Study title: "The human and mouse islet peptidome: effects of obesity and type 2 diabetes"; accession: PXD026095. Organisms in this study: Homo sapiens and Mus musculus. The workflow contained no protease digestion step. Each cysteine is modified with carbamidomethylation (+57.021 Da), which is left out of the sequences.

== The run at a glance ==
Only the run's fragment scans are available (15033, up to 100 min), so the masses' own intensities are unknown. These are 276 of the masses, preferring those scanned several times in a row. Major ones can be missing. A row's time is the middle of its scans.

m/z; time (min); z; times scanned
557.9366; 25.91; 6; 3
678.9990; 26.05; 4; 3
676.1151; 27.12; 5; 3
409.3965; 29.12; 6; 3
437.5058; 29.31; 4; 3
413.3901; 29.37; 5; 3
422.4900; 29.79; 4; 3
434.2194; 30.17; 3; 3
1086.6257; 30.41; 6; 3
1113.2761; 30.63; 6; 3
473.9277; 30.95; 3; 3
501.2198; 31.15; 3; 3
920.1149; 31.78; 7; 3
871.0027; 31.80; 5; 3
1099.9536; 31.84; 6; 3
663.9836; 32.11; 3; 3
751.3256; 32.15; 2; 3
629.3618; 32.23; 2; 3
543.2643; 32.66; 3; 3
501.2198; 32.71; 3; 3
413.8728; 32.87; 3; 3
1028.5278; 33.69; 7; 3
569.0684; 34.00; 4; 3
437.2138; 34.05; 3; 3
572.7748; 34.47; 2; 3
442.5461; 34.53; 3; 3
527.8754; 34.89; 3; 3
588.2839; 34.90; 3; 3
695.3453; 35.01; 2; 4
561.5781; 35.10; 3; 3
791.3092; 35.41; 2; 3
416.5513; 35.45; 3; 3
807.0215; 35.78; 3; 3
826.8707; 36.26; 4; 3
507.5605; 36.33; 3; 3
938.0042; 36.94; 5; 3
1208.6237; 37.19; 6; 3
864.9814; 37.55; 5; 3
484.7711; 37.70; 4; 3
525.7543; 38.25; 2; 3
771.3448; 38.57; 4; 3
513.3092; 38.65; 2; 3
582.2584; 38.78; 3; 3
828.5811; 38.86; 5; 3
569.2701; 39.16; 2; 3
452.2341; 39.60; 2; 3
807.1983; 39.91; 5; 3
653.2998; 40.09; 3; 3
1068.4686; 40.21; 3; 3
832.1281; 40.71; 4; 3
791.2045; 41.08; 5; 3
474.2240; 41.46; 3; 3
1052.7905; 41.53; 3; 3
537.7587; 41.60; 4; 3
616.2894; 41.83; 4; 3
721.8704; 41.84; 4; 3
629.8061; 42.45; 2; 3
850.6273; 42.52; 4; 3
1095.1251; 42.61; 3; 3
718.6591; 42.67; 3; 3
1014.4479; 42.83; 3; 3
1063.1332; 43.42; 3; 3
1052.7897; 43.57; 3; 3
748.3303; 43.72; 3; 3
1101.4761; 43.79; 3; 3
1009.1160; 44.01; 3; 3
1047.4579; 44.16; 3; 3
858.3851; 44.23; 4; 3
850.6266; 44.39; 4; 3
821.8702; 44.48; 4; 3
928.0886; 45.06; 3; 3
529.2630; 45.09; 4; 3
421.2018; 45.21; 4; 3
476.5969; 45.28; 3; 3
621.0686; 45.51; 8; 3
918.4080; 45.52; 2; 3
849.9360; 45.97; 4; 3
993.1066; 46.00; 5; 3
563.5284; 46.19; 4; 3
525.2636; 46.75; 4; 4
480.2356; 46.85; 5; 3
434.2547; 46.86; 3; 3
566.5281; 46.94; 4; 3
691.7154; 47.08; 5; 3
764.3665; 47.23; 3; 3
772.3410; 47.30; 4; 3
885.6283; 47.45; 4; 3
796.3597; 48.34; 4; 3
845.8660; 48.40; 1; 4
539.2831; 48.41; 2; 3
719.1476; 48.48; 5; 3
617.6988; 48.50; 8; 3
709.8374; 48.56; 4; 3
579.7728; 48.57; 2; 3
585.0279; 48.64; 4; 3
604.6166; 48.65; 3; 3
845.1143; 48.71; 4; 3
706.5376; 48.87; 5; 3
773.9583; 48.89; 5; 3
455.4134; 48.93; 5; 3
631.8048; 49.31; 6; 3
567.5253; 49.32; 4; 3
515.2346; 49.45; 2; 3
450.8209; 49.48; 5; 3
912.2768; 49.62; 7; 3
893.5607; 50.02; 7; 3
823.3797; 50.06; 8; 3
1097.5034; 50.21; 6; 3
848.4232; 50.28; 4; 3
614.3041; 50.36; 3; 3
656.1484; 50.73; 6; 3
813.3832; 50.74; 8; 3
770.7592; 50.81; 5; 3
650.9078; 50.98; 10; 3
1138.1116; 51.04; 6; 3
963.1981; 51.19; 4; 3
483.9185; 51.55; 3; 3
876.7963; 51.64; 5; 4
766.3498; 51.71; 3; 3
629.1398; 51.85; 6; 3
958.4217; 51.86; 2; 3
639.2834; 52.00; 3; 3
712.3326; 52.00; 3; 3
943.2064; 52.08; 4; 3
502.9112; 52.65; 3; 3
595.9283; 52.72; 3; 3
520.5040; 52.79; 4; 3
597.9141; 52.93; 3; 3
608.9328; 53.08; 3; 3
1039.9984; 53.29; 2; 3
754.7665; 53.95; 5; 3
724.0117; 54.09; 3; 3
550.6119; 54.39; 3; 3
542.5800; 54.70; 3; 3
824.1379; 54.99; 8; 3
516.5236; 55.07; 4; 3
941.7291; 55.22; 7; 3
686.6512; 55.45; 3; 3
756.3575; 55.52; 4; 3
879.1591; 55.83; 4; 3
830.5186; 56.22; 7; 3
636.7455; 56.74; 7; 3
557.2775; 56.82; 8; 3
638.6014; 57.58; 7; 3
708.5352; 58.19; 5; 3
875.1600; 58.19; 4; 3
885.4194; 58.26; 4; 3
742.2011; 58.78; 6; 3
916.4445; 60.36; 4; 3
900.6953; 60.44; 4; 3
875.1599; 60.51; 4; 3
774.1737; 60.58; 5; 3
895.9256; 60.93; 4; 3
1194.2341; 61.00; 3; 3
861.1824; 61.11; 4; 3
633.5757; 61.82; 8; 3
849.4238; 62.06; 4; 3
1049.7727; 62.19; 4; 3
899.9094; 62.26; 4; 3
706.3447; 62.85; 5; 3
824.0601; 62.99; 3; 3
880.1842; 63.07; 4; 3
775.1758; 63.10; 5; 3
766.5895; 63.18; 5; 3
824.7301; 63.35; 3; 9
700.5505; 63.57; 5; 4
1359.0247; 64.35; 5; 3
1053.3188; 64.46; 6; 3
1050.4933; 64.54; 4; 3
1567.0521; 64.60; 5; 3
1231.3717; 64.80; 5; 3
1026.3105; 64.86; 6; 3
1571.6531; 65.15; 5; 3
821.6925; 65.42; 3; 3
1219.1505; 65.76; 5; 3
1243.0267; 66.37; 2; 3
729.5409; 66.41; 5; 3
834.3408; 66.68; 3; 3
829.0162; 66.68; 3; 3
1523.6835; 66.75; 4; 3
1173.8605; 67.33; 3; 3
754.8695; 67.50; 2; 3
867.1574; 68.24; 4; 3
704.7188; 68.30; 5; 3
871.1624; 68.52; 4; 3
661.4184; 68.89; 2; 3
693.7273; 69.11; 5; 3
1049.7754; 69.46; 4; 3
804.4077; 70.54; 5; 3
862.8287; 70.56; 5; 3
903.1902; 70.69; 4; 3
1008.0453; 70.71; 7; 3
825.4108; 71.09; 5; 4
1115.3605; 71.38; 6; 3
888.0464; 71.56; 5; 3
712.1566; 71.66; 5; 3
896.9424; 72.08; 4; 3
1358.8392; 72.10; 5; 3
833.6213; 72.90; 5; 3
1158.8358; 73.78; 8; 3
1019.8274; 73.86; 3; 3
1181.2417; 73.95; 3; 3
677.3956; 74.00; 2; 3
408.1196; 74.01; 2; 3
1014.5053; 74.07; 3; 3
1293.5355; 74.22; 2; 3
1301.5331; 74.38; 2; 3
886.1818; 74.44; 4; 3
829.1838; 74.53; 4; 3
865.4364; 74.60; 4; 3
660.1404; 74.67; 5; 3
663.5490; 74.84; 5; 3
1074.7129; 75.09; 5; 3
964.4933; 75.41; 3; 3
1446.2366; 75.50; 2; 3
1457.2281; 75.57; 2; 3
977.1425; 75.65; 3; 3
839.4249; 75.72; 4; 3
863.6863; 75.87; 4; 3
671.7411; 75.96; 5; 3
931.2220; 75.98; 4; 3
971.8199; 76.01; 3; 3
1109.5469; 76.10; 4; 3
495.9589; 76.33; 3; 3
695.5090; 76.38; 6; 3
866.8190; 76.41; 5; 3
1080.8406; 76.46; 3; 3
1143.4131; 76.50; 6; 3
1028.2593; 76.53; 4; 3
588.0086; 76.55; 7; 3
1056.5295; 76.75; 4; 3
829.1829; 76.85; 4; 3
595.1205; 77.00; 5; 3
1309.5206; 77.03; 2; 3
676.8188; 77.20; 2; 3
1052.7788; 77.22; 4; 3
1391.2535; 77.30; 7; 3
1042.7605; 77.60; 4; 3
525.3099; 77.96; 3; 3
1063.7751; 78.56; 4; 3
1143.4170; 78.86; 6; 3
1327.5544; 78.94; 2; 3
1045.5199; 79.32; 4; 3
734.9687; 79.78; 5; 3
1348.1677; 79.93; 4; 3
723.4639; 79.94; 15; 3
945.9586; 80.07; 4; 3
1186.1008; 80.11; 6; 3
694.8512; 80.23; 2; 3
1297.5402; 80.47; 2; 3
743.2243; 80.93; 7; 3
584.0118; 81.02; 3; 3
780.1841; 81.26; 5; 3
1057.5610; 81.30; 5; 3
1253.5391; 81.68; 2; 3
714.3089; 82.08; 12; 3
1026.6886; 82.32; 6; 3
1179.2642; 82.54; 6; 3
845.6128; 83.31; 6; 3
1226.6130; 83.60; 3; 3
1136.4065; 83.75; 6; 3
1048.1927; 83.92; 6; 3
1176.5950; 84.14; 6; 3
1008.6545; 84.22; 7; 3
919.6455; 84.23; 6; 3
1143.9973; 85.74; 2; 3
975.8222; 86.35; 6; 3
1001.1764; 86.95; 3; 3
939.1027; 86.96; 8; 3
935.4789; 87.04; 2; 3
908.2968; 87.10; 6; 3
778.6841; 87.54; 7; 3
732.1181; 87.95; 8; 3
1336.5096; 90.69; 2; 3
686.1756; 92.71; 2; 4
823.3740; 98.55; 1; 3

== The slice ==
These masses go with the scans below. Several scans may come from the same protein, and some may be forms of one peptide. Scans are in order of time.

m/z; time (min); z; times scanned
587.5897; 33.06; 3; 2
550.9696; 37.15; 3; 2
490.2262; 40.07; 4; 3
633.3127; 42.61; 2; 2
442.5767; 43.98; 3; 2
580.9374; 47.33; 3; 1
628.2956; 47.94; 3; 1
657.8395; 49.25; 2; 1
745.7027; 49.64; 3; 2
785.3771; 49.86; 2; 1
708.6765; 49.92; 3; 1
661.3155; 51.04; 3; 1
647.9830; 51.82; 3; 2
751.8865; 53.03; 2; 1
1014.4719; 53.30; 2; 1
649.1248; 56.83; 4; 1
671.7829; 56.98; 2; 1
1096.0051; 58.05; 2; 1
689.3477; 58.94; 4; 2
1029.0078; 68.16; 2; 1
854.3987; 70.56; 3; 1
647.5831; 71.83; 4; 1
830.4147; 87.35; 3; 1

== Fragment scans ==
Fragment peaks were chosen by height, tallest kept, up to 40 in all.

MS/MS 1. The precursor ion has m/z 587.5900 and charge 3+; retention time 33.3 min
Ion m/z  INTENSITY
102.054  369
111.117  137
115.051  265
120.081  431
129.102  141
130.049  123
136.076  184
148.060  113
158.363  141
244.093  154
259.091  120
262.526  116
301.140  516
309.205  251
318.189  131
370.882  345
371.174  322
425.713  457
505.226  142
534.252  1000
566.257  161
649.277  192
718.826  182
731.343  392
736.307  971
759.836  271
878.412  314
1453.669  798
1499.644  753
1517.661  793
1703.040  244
Possible identities:
- GGEPRAYFM(+15.99)SDTREE (very high, 99%)
From: Secretogranin-1 (CHGB, P05060, Homo sapiens)
Assignments: {"imm. E": 102.054, "b2": 115.051, "imm. F": 120.081, "y1-H2O": 130.049, "imm. Y": 136.076, "y1": 148.060, "b3": 244.093, "y2-H2O": 259.091, "y4": 534.252, "p-CH4SO³⁺": 566.257, "y5": 649.277, "b7": 731.343, "y6": 736.307, "b8": 878.412, "y12-CH4SO": 1453.669, "y12-H2O": 1499.644, "y12": 1517.661}

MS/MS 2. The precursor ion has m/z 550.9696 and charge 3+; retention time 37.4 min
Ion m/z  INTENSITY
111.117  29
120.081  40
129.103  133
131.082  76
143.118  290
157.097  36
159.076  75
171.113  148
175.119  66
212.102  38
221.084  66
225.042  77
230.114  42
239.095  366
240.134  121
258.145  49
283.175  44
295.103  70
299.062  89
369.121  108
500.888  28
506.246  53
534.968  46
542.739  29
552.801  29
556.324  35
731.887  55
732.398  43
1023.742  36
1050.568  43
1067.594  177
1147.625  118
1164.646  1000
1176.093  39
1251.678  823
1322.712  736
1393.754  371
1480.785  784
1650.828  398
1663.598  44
Possible identities:
- GLSAASPPLAETGAPRR (very high, 99%)
From: ProSAAS (PCSK1N, Q9UHG2, Homo sapiens)
Assignments: {"int. SA-CO": 131.082, "a2": 143.118, "int. SA": 159.076, "b2": 171.113, "y1": 175.119, "int. SAA-H2O": 212.102, "int. SAA": 230.114, "b3-H2O": 240.134, "b3": 258.145, "y15-H2O²⁺": 731.887, "y10-NH3": 1050.568, "y10": 1067.594, "y11-NH3": 1147.625, "y11": 1164.646, "y12": 1251.678, "y13": 1322.712, "y14": 1393.754, "y15": 1480.785}

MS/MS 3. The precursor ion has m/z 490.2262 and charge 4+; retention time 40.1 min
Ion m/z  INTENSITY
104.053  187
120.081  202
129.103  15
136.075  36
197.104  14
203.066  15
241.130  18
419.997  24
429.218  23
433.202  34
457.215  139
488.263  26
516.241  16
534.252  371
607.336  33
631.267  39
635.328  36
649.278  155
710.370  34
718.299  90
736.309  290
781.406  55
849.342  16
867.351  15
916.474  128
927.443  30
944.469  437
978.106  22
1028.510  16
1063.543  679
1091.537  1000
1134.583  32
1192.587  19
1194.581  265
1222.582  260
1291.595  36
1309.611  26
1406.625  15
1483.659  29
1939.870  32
Relative to scan 1, the neutral mass is about 197.13 Da heavier. Recurring here: that scan's y4, y5 and y6.
Possible identities:
- GRGGEPRAYFMSDTREE (very high, 99%)
From: Secretogranin-1 (CHGB, P05060, Homo sapiens)
Assignments: {"imm. M": 104.053, "imm. F": 120.081, "imm. Y": 136.075, "b2-NH3": 197.104, "int. SD": 203.066, "a5": 429.218, "y3": 433.202, "b5": 457.215, "int. PRAY": 488.263, "y4-H2O": 516.241, "y4": 534.252, "y5-H2O": 631.267, "int. PRAYF": 635.328, "y5": 649.278, "b7": 710.370, "y6-H2O": 718.299, "y6": 736.309, "b8": 781.406, "y7-H2O": 849.342, "y7": 867.351, "a9": 916.474, "b9-NH3": 927.443, "b9": 944.469, "a10": 1063.543, "b10": 1091.537, "a11": 1194.581, "b11": 1222.582, "b12-H2O": 1291.595, "b12": 1309.611, "b13-H2O": 1406.625, "y12-H2O": 1483.659}

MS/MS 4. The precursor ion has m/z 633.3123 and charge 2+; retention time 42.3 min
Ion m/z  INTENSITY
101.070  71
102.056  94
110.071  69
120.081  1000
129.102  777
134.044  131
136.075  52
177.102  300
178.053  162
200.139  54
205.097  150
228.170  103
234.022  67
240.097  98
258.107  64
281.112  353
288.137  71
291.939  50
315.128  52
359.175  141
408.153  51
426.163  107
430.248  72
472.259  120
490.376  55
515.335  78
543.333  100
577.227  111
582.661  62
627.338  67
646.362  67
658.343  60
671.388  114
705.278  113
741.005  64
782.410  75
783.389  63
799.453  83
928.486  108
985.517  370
Possible identities:
- VKMALQQEGFD (very high, 98%)
From: Neuroendocrine convertase 2 (PCSK2, P16519, Homo sapiens)
Assignments: {"imm. Q": 101.070, "imm. E": 102.056, "imm. F": 120.081, "y1": 134.044, "int. GF-CO": 177.102, "int. GF": 205.097, "b2": 228.170, "int. QE-H2O": 240.097, "int. QE": 258.107, "y2": 281.112, "int. QEG": 315.128, "b4": 430.248, "a5": 515.335, "b5": 543.333, "y5-H2O": 577.227, "b6": 671.388, "y6-H2O": 705.278, "b7-NH3": 782.410, "b7": 799.453, "b8": 928.486, "b9": 985.517}

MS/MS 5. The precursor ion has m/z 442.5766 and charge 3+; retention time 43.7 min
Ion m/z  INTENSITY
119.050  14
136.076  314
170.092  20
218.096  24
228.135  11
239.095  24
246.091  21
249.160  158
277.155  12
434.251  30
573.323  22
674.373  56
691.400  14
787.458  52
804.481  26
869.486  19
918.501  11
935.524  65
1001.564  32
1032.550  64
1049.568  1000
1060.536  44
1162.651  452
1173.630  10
Possible identities:
- YINMLTRPRY-(-0.98) (very high, 99%)
From: Pancreatic polypeptide prohormone (PPY, P01298, Homo sapiens)
Assignments: {"imm. Y": 136.076, "int. NM-CO": 218.096, "int. IN": 228.135, "int. NM": 246.091, "a2": 249.160, "b2": 277.155, "y3": 434.251, "y5-NH3": 674.373, "y5": 691.400, "y6-NH3": 787.458, "y6": 804.481, "y7-NH3": 918.501, "y7": 935.524, "y8-NH3": 1032.550, "y8": 1049.568, "y9": 1162.651}

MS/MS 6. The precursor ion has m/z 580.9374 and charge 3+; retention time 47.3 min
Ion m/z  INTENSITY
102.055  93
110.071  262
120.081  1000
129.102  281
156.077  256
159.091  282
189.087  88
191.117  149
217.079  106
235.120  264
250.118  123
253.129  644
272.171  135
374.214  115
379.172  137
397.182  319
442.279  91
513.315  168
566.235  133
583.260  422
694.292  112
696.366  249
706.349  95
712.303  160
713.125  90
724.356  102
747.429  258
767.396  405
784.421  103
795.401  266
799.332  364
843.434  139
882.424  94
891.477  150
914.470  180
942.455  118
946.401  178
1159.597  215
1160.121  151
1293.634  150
Possible identities:
- HKEDTLAFSEWGSPH (very high, 99%)
From: Pancreatic polypeptide prohormone (PPY, P01298, Homo sapiens)
Assignments: {"imm. E": 102.055, "imm. H": 110.071, "imm. F": 120.081, "y1": 156.077, "imm. W": 159.091, "int. DT-CO": 189.087, "int. DT": 217.079, "y2-H2O": 235.120, "y2": 253.129, "y4-H2O": 379.172, "y4": 397.182, "y5": 583.260, "y6-H2O": 694.292, "a6": 696.366, "b6-H2O": 706.349, "y6": 712.303, "b6": 724.356, "b7": 795.401, "y7": 799.332, "a8": 914.470, "b8": 942.455, "y8": 946.401}

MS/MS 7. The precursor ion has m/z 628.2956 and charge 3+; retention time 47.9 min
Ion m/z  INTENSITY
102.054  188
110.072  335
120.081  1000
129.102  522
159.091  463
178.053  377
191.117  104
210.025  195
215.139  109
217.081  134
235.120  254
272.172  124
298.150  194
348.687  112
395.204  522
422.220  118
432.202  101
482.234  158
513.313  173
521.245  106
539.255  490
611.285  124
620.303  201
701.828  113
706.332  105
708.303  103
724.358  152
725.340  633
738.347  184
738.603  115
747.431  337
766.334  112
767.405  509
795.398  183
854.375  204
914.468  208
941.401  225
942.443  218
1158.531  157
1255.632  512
Against scan 6, this peptide measures about 142.07 Da heavier. The peaks in common include that scan's b6 and b7. Shifted by that mass: scan 6's y1 to 298.150 (y3 here), y4 to 539.255 (y6 here), y5 to 725.340 (y7 here), y6 to 854.375 (y8 here), y7 to 941.401 (y9 here).
Possible identities:
- HKEDTLAFSEWGSPHAA (very high, 98%)
From: Pancreatic polypeptide prohormone (PPY, P01298, Homo sapiens)
Assignments: {"imm. E": 102.054, "imm. H": 110.072, "imm. F": 120.081, "imm. W": 159.091, "int. TL": 215.139, "int. DT": 217.081, "int. PH": 235.120, "y3": 298.150, "b3": 395.204, "y5": 482.234, "y6-H2O": 521.245, "y6": 539.255, "b5": 611.285, "b6": 724.358, "y7": 725.340, "a7": 767.405, "b7": 795.398, "y8": 854.375, "y9": 941.401, "b10": 1158.531}

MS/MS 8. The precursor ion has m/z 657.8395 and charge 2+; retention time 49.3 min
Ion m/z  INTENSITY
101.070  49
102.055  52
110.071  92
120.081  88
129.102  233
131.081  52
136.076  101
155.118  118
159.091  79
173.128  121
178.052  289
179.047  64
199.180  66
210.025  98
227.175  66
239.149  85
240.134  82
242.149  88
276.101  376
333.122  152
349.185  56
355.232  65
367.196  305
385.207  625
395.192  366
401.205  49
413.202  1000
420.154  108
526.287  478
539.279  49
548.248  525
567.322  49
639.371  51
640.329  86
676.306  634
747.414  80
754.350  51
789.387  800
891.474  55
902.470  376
Possible identities:
- (-17.03)-QTSILIQKSGPC (very high, 99%)
From: Serine protease inhibitor Kazal-type 1 (SPINK1, P00995, Homo sapiens)
Assignments: {"imm. Q": 101.070, "y1": 179.047, "int. IL-CO": 199.180, "int. IL": 227.175, "int. IQ": 242.149, "y2": 276.101, "y3": 333.122, "int. LIQ": 355.232, "a4": 385.207, "b4-H2O": 395.192, "b4": 413.202, "y4": 420.154, "b5": 526.287, "y5": 548.248, "b6": 639.371, "y6": 676.306, "y7": 789.387, "y8": 902.470}

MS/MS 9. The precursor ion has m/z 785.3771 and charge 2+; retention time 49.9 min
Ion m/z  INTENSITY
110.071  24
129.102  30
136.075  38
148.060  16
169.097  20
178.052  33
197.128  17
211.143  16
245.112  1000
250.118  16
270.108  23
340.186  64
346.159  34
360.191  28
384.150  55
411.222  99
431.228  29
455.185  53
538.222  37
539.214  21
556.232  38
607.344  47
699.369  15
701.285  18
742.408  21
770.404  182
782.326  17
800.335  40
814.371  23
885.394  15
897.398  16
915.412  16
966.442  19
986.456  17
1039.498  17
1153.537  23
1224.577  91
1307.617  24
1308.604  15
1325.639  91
Possible identities:
- APLEPVYPGDNATPE (very high, 99%)
From: Pancreatic polypeptide prohormone (PPY, P01298, Homo sapiens)
Assignments: {"imm. Y": 136.075, "y1": 148.060, "b2": 169.097, "int. PV": 197.128, "int. PL": 211.143, "y2": 245.112, "int. PGD": 270.108, "int. PLE": 340.186, "y3": 346.159, "int. PVY": 360.191, "int. PGDN": 384.150, "b4": 411.222, "int. PGDNA": 455.185, "int. PGDNAT": 556.232, "b6": 607.344, "int. PLEPVY": 699.369, "a7": 742.408, "b7": 770.404, "y8-H2O": 782.326, "y8": 800.335, "b10": 1039.498, "b11": 1153.537, "b12": 1224.577, "b13-H2O": 1307.617, "b13-NH3": 1308.604, "b13": 1325.639}

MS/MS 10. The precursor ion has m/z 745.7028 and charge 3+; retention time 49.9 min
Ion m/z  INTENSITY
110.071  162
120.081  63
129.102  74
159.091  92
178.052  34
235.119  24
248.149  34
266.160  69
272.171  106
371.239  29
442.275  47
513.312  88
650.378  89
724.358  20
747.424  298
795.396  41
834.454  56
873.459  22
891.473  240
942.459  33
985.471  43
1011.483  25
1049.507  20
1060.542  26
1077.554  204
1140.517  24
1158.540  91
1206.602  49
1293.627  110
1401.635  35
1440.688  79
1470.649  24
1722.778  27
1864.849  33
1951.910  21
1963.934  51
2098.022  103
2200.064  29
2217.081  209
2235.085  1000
Against scan 7, this peptide measures about 352.22 Da heavier. Shared peaks include scan 7's b6, b7 and b10. Moved by the same mass: that scan's y3 to 650.378 (y6 here), y5 to 834.454 (y8 here), y6 to 891.473 (y9 here), y7 to 1077.554 (y10 here), y8 to 1206.602 (y11 here).
Possible identities:
- HKEDTLAFSEWGSPHAAVPR (very high, 99%)
From: Pancreatic polypeptide prohormone (PPY, P01298, Homo sapiens)
Assignments: {"imm. H": 110.071, "imm. F": 120.081, "imm. W": 159.091, "int. PH": 235.119, "b2-H2O": 248.149, "b2": 266.160, "y2": 272.171, "y3": 371.239, "y4": 442.275, "y5": 513.312, "y6": 650.378, "b6": 724.358, "y7": 747.424, "b7": 795.396, "y8": 834.454, "y9-H2O": 873.459, "y9": 891.473, "b8": 942.459, "y18²⁺": 985.471, "b9-H2O": 1011.483, "y19²⁺": 1049.507, "y10": 1077.554, "b10-H2O": 1140.517, "b10": 1158.540, "y11": 1206.602, "y12": 1293.627, "b12": 1401.635, "y13": 1440.688, "b13-H2O": 1470.649, "b15": 1722.778, "b17": 1864.849, "y18-H2O": 1951.910, "b18": 1963.934, "y19": 2098.022, "p": 2235.085}

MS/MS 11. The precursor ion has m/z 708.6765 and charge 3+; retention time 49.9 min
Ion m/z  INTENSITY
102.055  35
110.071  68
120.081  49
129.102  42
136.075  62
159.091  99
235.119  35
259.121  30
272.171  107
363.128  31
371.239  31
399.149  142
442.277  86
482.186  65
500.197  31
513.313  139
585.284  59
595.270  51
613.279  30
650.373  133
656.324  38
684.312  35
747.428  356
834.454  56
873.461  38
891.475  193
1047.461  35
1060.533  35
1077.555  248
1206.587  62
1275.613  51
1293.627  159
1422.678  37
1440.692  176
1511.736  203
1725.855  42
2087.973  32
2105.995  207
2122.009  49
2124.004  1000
Possible identities:
- SEGPELAFSEDVLSVFGANR (high, 90%)
From: Metal cation symporter ZIP8 (Slc39a8, Q91W10, Mus musculus)
Assignments: {"imm. E": 102.055, "imm. F": 120.081, "b5-H2O": 482.186, "b5": 500.197, "a6": 585.284, "b6-H2O": 595.270, "b6": 613.279, "b7": 684.312, "b10": 1047.461, "y10-NH3": 1060.533, "y10": 1077.555, "y11": 1206.587, "y12-H2O": 1275.613, "y12": 1293.627, "y13-H2O": 1422.678, "y13": 1440.692, "y14": 1511.736, "p": 2124.004}

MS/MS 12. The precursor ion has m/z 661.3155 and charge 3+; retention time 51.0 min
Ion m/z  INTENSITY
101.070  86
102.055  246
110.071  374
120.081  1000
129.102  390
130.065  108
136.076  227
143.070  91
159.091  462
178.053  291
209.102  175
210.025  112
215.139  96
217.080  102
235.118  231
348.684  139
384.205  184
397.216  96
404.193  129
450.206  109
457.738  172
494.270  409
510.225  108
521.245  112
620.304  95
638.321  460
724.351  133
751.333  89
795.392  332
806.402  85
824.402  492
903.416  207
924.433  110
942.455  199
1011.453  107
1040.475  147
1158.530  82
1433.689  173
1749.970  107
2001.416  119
Relative to scan 7, this peptide measures about 99.06 Da heavier. Recurring here: scan 7's b6, b7 and b10. Moved by the same mass: that scan's y3 to 397.216 (y4 here), y6 to 638.321 (y7 here), y7 to 824.402 (y8 here), y9 to 1040.475 (y10 here).
Possible identities:
- HKEDTLAFSEWGSPHAAV (high, 90%)
From: Pancreatic polypeptide prohormone (PPY, P01298, Homo sapiens)
Assignments: {"imm. E": 102.055, "imm. H": 110.071, "imm. F": 120.081, "imm. W": 159.091, "int. HA": 209.102, "int. TL": 215.139, "int. DT": 217.080, "int. PH": 235.118, "y4": 397.216, "y5": 494.270, "b4": 510.225, "y7-H2O": 620.304, "y7": 638.321, "b6": 724.351, "b7": 795.392, "y8-H2O": 806.402, "y8": 824.402, "b8-H2O": 924.433, "b8": 942.455, "y10": 1040.475, "b10": 1158.530}

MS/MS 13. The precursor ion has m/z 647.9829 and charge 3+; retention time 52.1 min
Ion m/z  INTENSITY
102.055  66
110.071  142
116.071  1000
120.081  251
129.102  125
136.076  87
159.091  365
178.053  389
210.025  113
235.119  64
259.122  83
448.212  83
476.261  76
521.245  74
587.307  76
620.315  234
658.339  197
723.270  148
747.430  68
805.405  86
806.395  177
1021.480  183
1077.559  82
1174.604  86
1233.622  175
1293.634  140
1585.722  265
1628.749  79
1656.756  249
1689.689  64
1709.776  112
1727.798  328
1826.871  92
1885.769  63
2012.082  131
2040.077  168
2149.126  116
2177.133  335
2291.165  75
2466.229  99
Possible identities:
- KEDTLAFSEWGSPHAAVP (high, 90%)
From: Pancreatic polypeptide prohormone (PPY, P01298, Homo sapiens)
Assignments: {"imm. E": 102.055, "imm. H": 110.071, "y1": 116.071, "imm. F": 120.081, "imm. W": 159.091, "int. PH": 235.119, "int. PHAAV": 476.261, "b5": 587.307, "b6": 658.339, "b7": 805.405, "b9": 1021.480, "b14": 1585.722, "b15": 1656.756, "b16-H2O": 1709.776, "b16": 1727.798, "b17": 1826.871}

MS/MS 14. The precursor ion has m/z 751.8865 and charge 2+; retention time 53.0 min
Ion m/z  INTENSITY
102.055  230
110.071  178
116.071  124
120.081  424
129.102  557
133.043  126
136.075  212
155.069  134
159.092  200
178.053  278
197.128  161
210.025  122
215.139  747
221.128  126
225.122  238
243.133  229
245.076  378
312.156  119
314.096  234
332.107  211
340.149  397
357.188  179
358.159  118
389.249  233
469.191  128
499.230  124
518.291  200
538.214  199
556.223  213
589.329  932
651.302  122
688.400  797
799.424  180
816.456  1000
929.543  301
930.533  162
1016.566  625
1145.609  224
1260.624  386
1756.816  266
Possible identities:
- ELDESLQVAERLT (very high, 99%)
From: Clusterin (CLU, P10909, Homo sapiens)
Assignments: {"a1": 102.055, "a2": 215.139, "b2-H2O": 225.122, "b2": 243.133, "int. DE": 245.076, "int. DES-H2O": 314.096, "int. DES": 332.107, "b3-H2O": 340.149, "int. AER": 357.188, "b3": 358.159, "y3": 389.249, "b4-H2O": 469.191, "y4": 518.291, "b5-H2O": 556.223, "y5": 589.329, "y6": 688.400, "y7-NH3": 799.424, "y7": 816.456, "y8": 929.543, "y9": 1016.566, "y10": 1145.609, "y11": 1260.624}

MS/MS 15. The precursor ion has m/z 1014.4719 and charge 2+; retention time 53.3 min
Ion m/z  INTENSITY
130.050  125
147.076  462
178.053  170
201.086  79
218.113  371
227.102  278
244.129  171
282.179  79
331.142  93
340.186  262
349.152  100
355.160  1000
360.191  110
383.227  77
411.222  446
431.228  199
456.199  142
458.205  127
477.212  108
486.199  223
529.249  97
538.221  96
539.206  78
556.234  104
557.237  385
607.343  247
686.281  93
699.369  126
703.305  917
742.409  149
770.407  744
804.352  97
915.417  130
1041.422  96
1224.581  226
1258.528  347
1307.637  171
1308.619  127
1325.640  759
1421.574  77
Compared with scan 9, the neutral mass is about 458.19 Da heavier. Recurring here: scan 9's b4, b6, b7, b12 and b13. Shifted by that mass: that scan's y2 to 703.305 (y6 here), y3 to 804.352 (y7 here), y8 to 1258.528 (y12 here).
Possible identities:
- APLEPVYPGDNATPEQMAQ (very high, 99%)
From: Pancreatic polypeptide prohormone (PPY, P01298, Homo sapiens)
Assignments: {"y1-NH3": 130.050, "y1": 147.076, "y2-NH3": 201.086, "y2": 218.113, "int. EP": 227.102, "b3": 282.179, "y3-H2O": 331.142, "int. PLE": 340.186, "y3": 349.152, "int. PEQ": 355.160, "int. PVY": 360.191, "a4": 383.227, "b4": 411.222, "y4": 477.212, "int. PEQM": 486.199, "int. PGDNAT": 556.234, "int. PEQMA": 557.237, "b6": 607.343, "y6-NH3": 686.281, "int. PLEPVY": 699.369, "y6": 703.305, "a7": 742.409, "b7": 770.407, "y7": 804.352, "b12": 1224.581, "y12": 1258.528, "b13-H2O": 1307.637, "b13-NH3": 1308.619, "b13": 1325.640}

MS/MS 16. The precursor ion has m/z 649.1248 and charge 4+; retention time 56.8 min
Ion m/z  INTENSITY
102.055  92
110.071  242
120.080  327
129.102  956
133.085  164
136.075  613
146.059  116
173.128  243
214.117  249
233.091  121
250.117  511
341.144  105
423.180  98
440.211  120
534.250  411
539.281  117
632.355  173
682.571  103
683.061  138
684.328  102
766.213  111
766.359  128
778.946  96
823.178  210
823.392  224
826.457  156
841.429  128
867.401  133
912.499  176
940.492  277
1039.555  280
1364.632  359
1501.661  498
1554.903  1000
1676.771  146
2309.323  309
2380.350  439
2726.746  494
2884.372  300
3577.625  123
Possible identities:
- GGVASGFKHVVPNEVVVQRLFQVK-(-0.98) (low, 60%)
From: Gelsolin (GSN, P06396, Homo sapiens), if the peptide is right
Assignments: {"imm. E": 102.055, "imm. H": 110.071, "imm. F": 120.080, "y1-NH3": 129.102, "b3": 214.117, "int. PNE": 341.144, "int. VPNE": 440.211, "int. PNEVV": 539.281, "b9": 841.429, "a10": 912.499, "b10": 940.492, "b11": 1039.555, "y13": 1554.903, "y20": 2309.323, "y21": 2380.350}

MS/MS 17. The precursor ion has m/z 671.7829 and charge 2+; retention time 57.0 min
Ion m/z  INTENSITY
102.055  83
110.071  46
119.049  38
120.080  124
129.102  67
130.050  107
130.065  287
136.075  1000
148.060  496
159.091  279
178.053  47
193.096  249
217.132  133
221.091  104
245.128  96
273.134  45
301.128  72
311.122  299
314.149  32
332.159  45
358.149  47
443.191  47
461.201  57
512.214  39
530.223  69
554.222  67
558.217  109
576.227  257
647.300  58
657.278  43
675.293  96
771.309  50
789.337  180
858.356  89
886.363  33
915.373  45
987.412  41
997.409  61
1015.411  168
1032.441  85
Possible identities:
- PFSEDVNWGYE (very high, 99%)
From: Secretogranin-1 (CHGB, P05060, Homo sapiens)
Assignments: {"imm. E": 102.055, "imm. F": 120.080, "y1-H2O": 130.050, "imm. Y": 136.075, "y1": 148.060, "imm. W": 159.091, "int. GY-CO": 193.096, "a2": 217.132, "int. GY": 221.091, "b2": 245.128, "int. NW-CO": 273.134, "int. NW": 301.128, "y2": 311.122, "b3-H2O": 314.149, "b3": 332.159, "int. NWG": 358.149, "b4-H2O": 443.191, "b4": 461.201, "y4": 554.222, "b5-H2O": 558.217, "b5": 576.227, "a6": 647.300, "b6": 675.293, "b7": 789.337, "b9-NH3": 1015.411, "b9": 1032.441}

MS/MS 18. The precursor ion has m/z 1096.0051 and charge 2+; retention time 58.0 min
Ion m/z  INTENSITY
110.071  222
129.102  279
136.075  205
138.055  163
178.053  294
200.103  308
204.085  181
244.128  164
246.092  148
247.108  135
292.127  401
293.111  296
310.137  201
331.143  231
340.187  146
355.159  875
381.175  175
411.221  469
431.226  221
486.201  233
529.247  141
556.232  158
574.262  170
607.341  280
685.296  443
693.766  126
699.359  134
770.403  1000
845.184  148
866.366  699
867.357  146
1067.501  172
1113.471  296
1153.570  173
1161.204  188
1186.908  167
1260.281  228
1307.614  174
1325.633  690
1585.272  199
Against scan 15, this peptide measures about 163.07 Da heavier. The peaks in common include scan 15's b4, b6, b7 and b13. Moved by the same mass: that scan's y1 to 310.137 (y2 here), y2 to 381.175 (y3 here), y6 to 866.366 (y7 here).
Possible identities:
- APLEPVYPGDNATPEQMAQY (high, 90%)
From: Pancreatic polypeptide prohormone (PPY, P01298, Homo sapiens)
Assignments: {"imm. Y": 136.075, "y2-H2O": 292.127, "y2-NH3": 293.111, "y2": 310.137, "int. QMA": 331.143, "int. PLE": 340.187, "int. PEQ": 355.159, "y3": 381.175, "b4": 411.221, "int. PEQM": 486.201, "int. PGDNAT": 556.232, "b6": 607.341, "int. PEQMAQ": 685.296, "b7": 770.403, "y7": 866.366, "b13-H2O": 1307.614, "b13": 1325.633}

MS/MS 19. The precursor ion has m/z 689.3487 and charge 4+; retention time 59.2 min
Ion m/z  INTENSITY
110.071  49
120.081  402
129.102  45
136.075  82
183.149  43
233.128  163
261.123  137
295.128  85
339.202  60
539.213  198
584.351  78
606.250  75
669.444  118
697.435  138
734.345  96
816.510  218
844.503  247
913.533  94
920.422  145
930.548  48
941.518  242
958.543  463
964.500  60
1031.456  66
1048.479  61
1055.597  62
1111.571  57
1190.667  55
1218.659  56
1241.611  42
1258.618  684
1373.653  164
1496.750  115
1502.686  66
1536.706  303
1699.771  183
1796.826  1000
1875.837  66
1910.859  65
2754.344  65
Possible identities:
- KRLGELFNPYYDPLQWKSSHFE (very high, 99%)
From: Secretogranin-1 (CHGB, P05060, Homo sapiens)
Assignments: {"imm. H": 110.071, "imm. F": 120.081, "imm. Y": 136.075, "int. PY-CO": 233.128, "int. PY": 261.123, "y2": 295.128, "int. PLQ": 339.202, "int. PYYD": 539.213, "b5": 584.351, "y5": 606.250, "a6": 669.444, "b6": 697.435, "y6": 734.345, "a7": 816.510, "b7": 844.503, "y7": 920.422, "a8": 930.548, "b8-NH3": 941.518, "b8": 958.543, "y8-NH3": 1031.456, "y8": 1048.479, "b9": 1055.597, "a10": 1190.667, "b10": 1218.659, "y10": 1258.618, "y11": 1373.653, "b12": 1496.750, "y12": 1536.706, "y13": 1699.771, "y14": 1796.826, "y15": 1910.859, "p": 2754.344}

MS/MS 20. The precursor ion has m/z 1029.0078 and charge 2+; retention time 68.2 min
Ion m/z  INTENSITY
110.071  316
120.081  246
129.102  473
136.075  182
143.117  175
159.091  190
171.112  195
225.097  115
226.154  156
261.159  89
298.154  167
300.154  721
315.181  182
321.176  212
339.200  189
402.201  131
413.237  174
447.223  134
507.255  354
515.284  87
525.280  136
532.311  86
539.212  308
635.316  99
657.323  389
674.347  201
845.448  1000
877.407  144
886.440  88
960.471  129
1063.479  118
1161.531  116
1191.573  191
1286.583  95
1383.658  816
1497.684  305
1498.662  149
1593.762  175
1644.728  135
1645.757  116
Possible identities:
- LGELFNPYYDPLQWKSS (very high, 99%)
From: Secretogranin-1 (CHGB, P05060, Homo sapiens)
Assignments: {"imm. F": 120.081, "imm. Y": 136.075, "a2": 143.117, "imm. W": 159.091, "b2": 171.112, "int. LF": 261.159, "b3": 300.154, "int. WK": 315.181, "y3": 321.176, "int. PLQ": 339.200, "b4": 413.237, "int. GELF": 447.223, "y4": 507.255, "int. PLQW": 525.280, "int. PYYD": 539.212, "y5": 635.316, "b6-NH3": 657.323, "b6": 674.347, "y7": 845.448, "y8": 960.471, "y10": 1286.583, "y11": 1383.658, "y12": 1497.684}

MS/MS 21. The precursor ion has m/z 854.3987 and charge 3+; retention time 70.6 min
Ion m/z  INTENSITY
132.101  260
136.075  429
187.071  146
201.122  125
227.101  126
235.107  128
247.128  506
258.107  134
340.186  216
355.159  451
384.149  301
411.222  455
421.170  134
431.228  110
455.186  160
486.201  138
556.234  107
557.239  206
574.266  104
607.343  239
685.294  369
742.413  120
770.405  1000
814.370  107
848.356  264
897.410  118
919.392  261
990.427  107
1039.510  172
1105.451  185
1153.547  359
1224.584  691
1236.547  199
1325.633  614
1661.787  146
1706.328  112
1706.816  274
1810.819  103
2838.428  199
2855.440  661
Against scan 18, the neutral mass is about 370.18 Da heavier. Shared peaks include scan 18's b4, b6, b7 and b13. Moved by the same mass: scan 18's y7 to 1236.547 (y11 here).
Possible identities:
- APLEPVYPGDNATPEQMAQYAADL (high, 90%)
From: Pancreatic polypeptide prohormone (PPY, P01298, Homo sapiens)
Assignments: {"y1": 132.101, "imm. Y": 136.075, "int. AD": 187.071, "int. EP": 227.101, "int. YA": 235.107, "y2": 247.128, "int. EQ": 258.107, "int. PLE": 340.186, "int. PEQ": 355.159, "int. PGDN": 384.149, "b4": 411.222, "int. YAAD": 421.170, "int. PGDNA": 455.186, "int. PEQM": 486.201, "int. PGDNAT": 556.234, "int. PEQMA": 557.239, "b6": 607.343, "int. PEQMAQ": 685.294, "a7": 742.413, "b7": 770.405, "b10": 1039.510, "b11": 1153.547, "b12": 1224.584, "y11": 1236.547, "b13": 1325.633, "b16-H2O": 1661.787, "b17": 1810.819}

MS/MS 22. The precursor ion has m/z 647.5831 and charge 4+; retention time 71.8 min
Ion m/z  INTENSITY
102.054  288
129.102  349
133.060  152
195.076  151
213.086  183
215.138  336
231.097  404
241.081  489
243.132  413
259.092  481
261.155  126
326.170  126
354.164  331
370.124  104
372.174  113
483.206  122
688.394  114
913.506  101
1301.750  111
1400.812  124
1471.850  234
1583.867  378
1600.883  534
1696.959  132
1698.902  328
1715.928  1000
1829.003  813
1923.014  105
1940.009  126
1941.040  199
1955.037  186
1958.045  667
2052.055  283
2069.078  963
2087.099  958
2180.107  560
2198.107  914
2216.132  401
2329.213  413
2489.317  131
Possible identities:
- EELEEELDEAVERSLKSILNKN (very high, 99%)
From: Neuroendocrine convertase 2 (PCSK2, P16519, Homo sapiens)
Assignments: {"a1": 102.054, "y1": 133.060, "int. EL-CO": 215.138, "a2": 231.097, "b2-H2O": 241.081, "int. EL": 243.132, "b2": 259.092, "y2": 261.155, "b3-H2O": 354.164, "b3": 372.174, "b4-H2O": 483.206, "y6": 688.394, "y11": 1301.750, "y12": 1400.812, "y13": 1471.850, "y14-NH3": 1583.867, "y14": 1600.883, "y15-NH3": 1698.902, "y15": 1715.928, "y16": 1829.003, "y17-NH3": 1941.040, "y17": 1958.045, "y18-H2O": 2069.078, "y18": 2087.099, "y19-H2O": 2198.107, "y19": 2216.132, "y20": 2329.213}

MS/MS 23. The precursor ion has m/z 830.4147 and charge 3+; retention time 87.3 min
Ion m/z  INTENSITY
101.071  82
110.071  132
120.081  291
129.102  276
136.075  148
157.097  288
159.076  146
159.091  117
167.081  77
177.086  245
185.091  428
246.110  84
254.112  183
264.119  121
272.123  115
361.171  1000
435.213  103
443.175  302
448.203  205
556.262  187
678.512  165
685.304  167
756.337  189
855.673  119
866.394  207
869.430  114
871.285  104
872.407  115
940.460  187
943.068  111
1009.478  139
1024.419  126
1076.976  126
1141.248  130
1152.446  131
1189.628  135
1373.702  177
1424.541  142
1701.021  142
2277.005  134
Possible identities:
- PSEELEALASLLQELRDFSPSSA (very high, 99%)
From: Neurosecretory protein VGF (VGF, O15240, Homo sapiens)
Assignments: {"imm. Q": 101.071, "imm. F": 120.081, "a2": 157.097, "y2-H2O": 159.076, "b2-H2O": 167.081, "y2": 177.086, "b2": 185.091, "y3-H2O": 246.110, "int. SPS-H2O": 254.112, "y3": 264.119, "int. SPS": 272.123, "y4": 361.171, "b4": 443.175, "y5": 448.203, "b5": 556.262, "b6": 685.304, "b7": 756.337, "y8": 866.394, "b8": 869.430, "b9": 940.460, "b10-H2O": 1009.478}

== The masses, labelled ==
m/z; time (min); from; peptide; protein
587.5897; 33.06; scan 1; GGEPRAYFM(+15.99)SDTREE; CHGB
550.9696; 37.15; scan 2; GLSAASPPLAETGAPRR; PCSK1N
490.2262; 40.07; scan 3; GRGGEPRAYFMSDTREE; CHGB
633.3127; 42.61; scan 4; VKMALQQEGFD; PCSK2
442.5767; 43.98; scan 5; YINMLTRPRY-(-0.98); PPY
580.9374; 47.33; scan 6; HKEDTLAFSEWGSPH; PPY
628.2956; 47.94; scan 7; HKEDTLAFSEWGSPHAA; PPY
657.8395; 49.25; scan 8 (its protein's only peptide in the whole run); (-17.03)-QTSILIQKSGPC; SPINK1 (rests on one peptide)
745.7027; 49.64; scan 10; HKEDTLAFSEWGSPHAAVPR; PPY
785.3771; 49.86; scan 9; APLEPVYPGDNATPE; PPY
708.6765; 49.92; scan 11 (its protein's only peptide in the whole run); SEGPELAFSEDVLSVFGANR; Slc39a8 (rests on one peptide)
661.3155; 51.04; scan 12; HKEDTLAFSEWGSPHAAV; PPY
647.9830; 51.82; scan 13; KEDTLAFSEWGSPHAAVP; PPY
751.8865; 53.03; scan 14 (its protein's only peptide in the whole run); ELDESLQVAERLT; CLU (rests on one peptide)
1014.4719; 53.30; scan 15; APLEPVYPGDNATPEQMAQ; PPY
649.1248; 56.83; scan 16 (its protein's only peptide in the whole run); GGVASGFKHVVPNEVVVQRLFQVK-(-0.98) (uncertain); GSN, if the peptide is right (rests on one peptide)
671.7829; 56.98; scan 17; PFSEDVNWGYE; CHGB
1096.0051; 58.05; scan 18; APLEPVYPGDNATPEQMAQY; PPY
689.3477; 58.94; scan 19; KRLGELFNPYYDPLQWKSSHFE; CHGB
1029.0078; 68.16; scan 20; LGELFNPYYDPLQWKSS; CHGB
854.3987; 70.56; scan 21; APLEPVYPGDNATPEQMAQYAADL; PPY
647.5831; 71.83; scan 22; EELEEELDEAVERSLKSILNKN; PCSK2
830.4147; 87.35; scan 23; PSEELEALASLLQELRDFSPSSA; VGF

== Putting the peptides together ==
- Scans 1, 3, 17, 19 and 20: 5 peptides of Secretogranin-1 (CHGB, P05060, Homo sapiens). These scans cover residues 421-437, 516-537 and 575-585 of its 677 residues.
- Scans 4 and 22: 2 peptides of Neuroendocrine convertase 2 (PCSK2, P16519, Homo sapiens). These scans cover residues 95-105 and 617-638 of its 638 residues.
- Scans 5, 6, 7, 9, 10, 12, 13, 15, 18 and 21: 10 peptides of Pancreatic polypeptide prohormone (PPY, P01298, Homo sapiens). These scans cover residues 30-53, 56-65 and 69-88 of its 95 residues.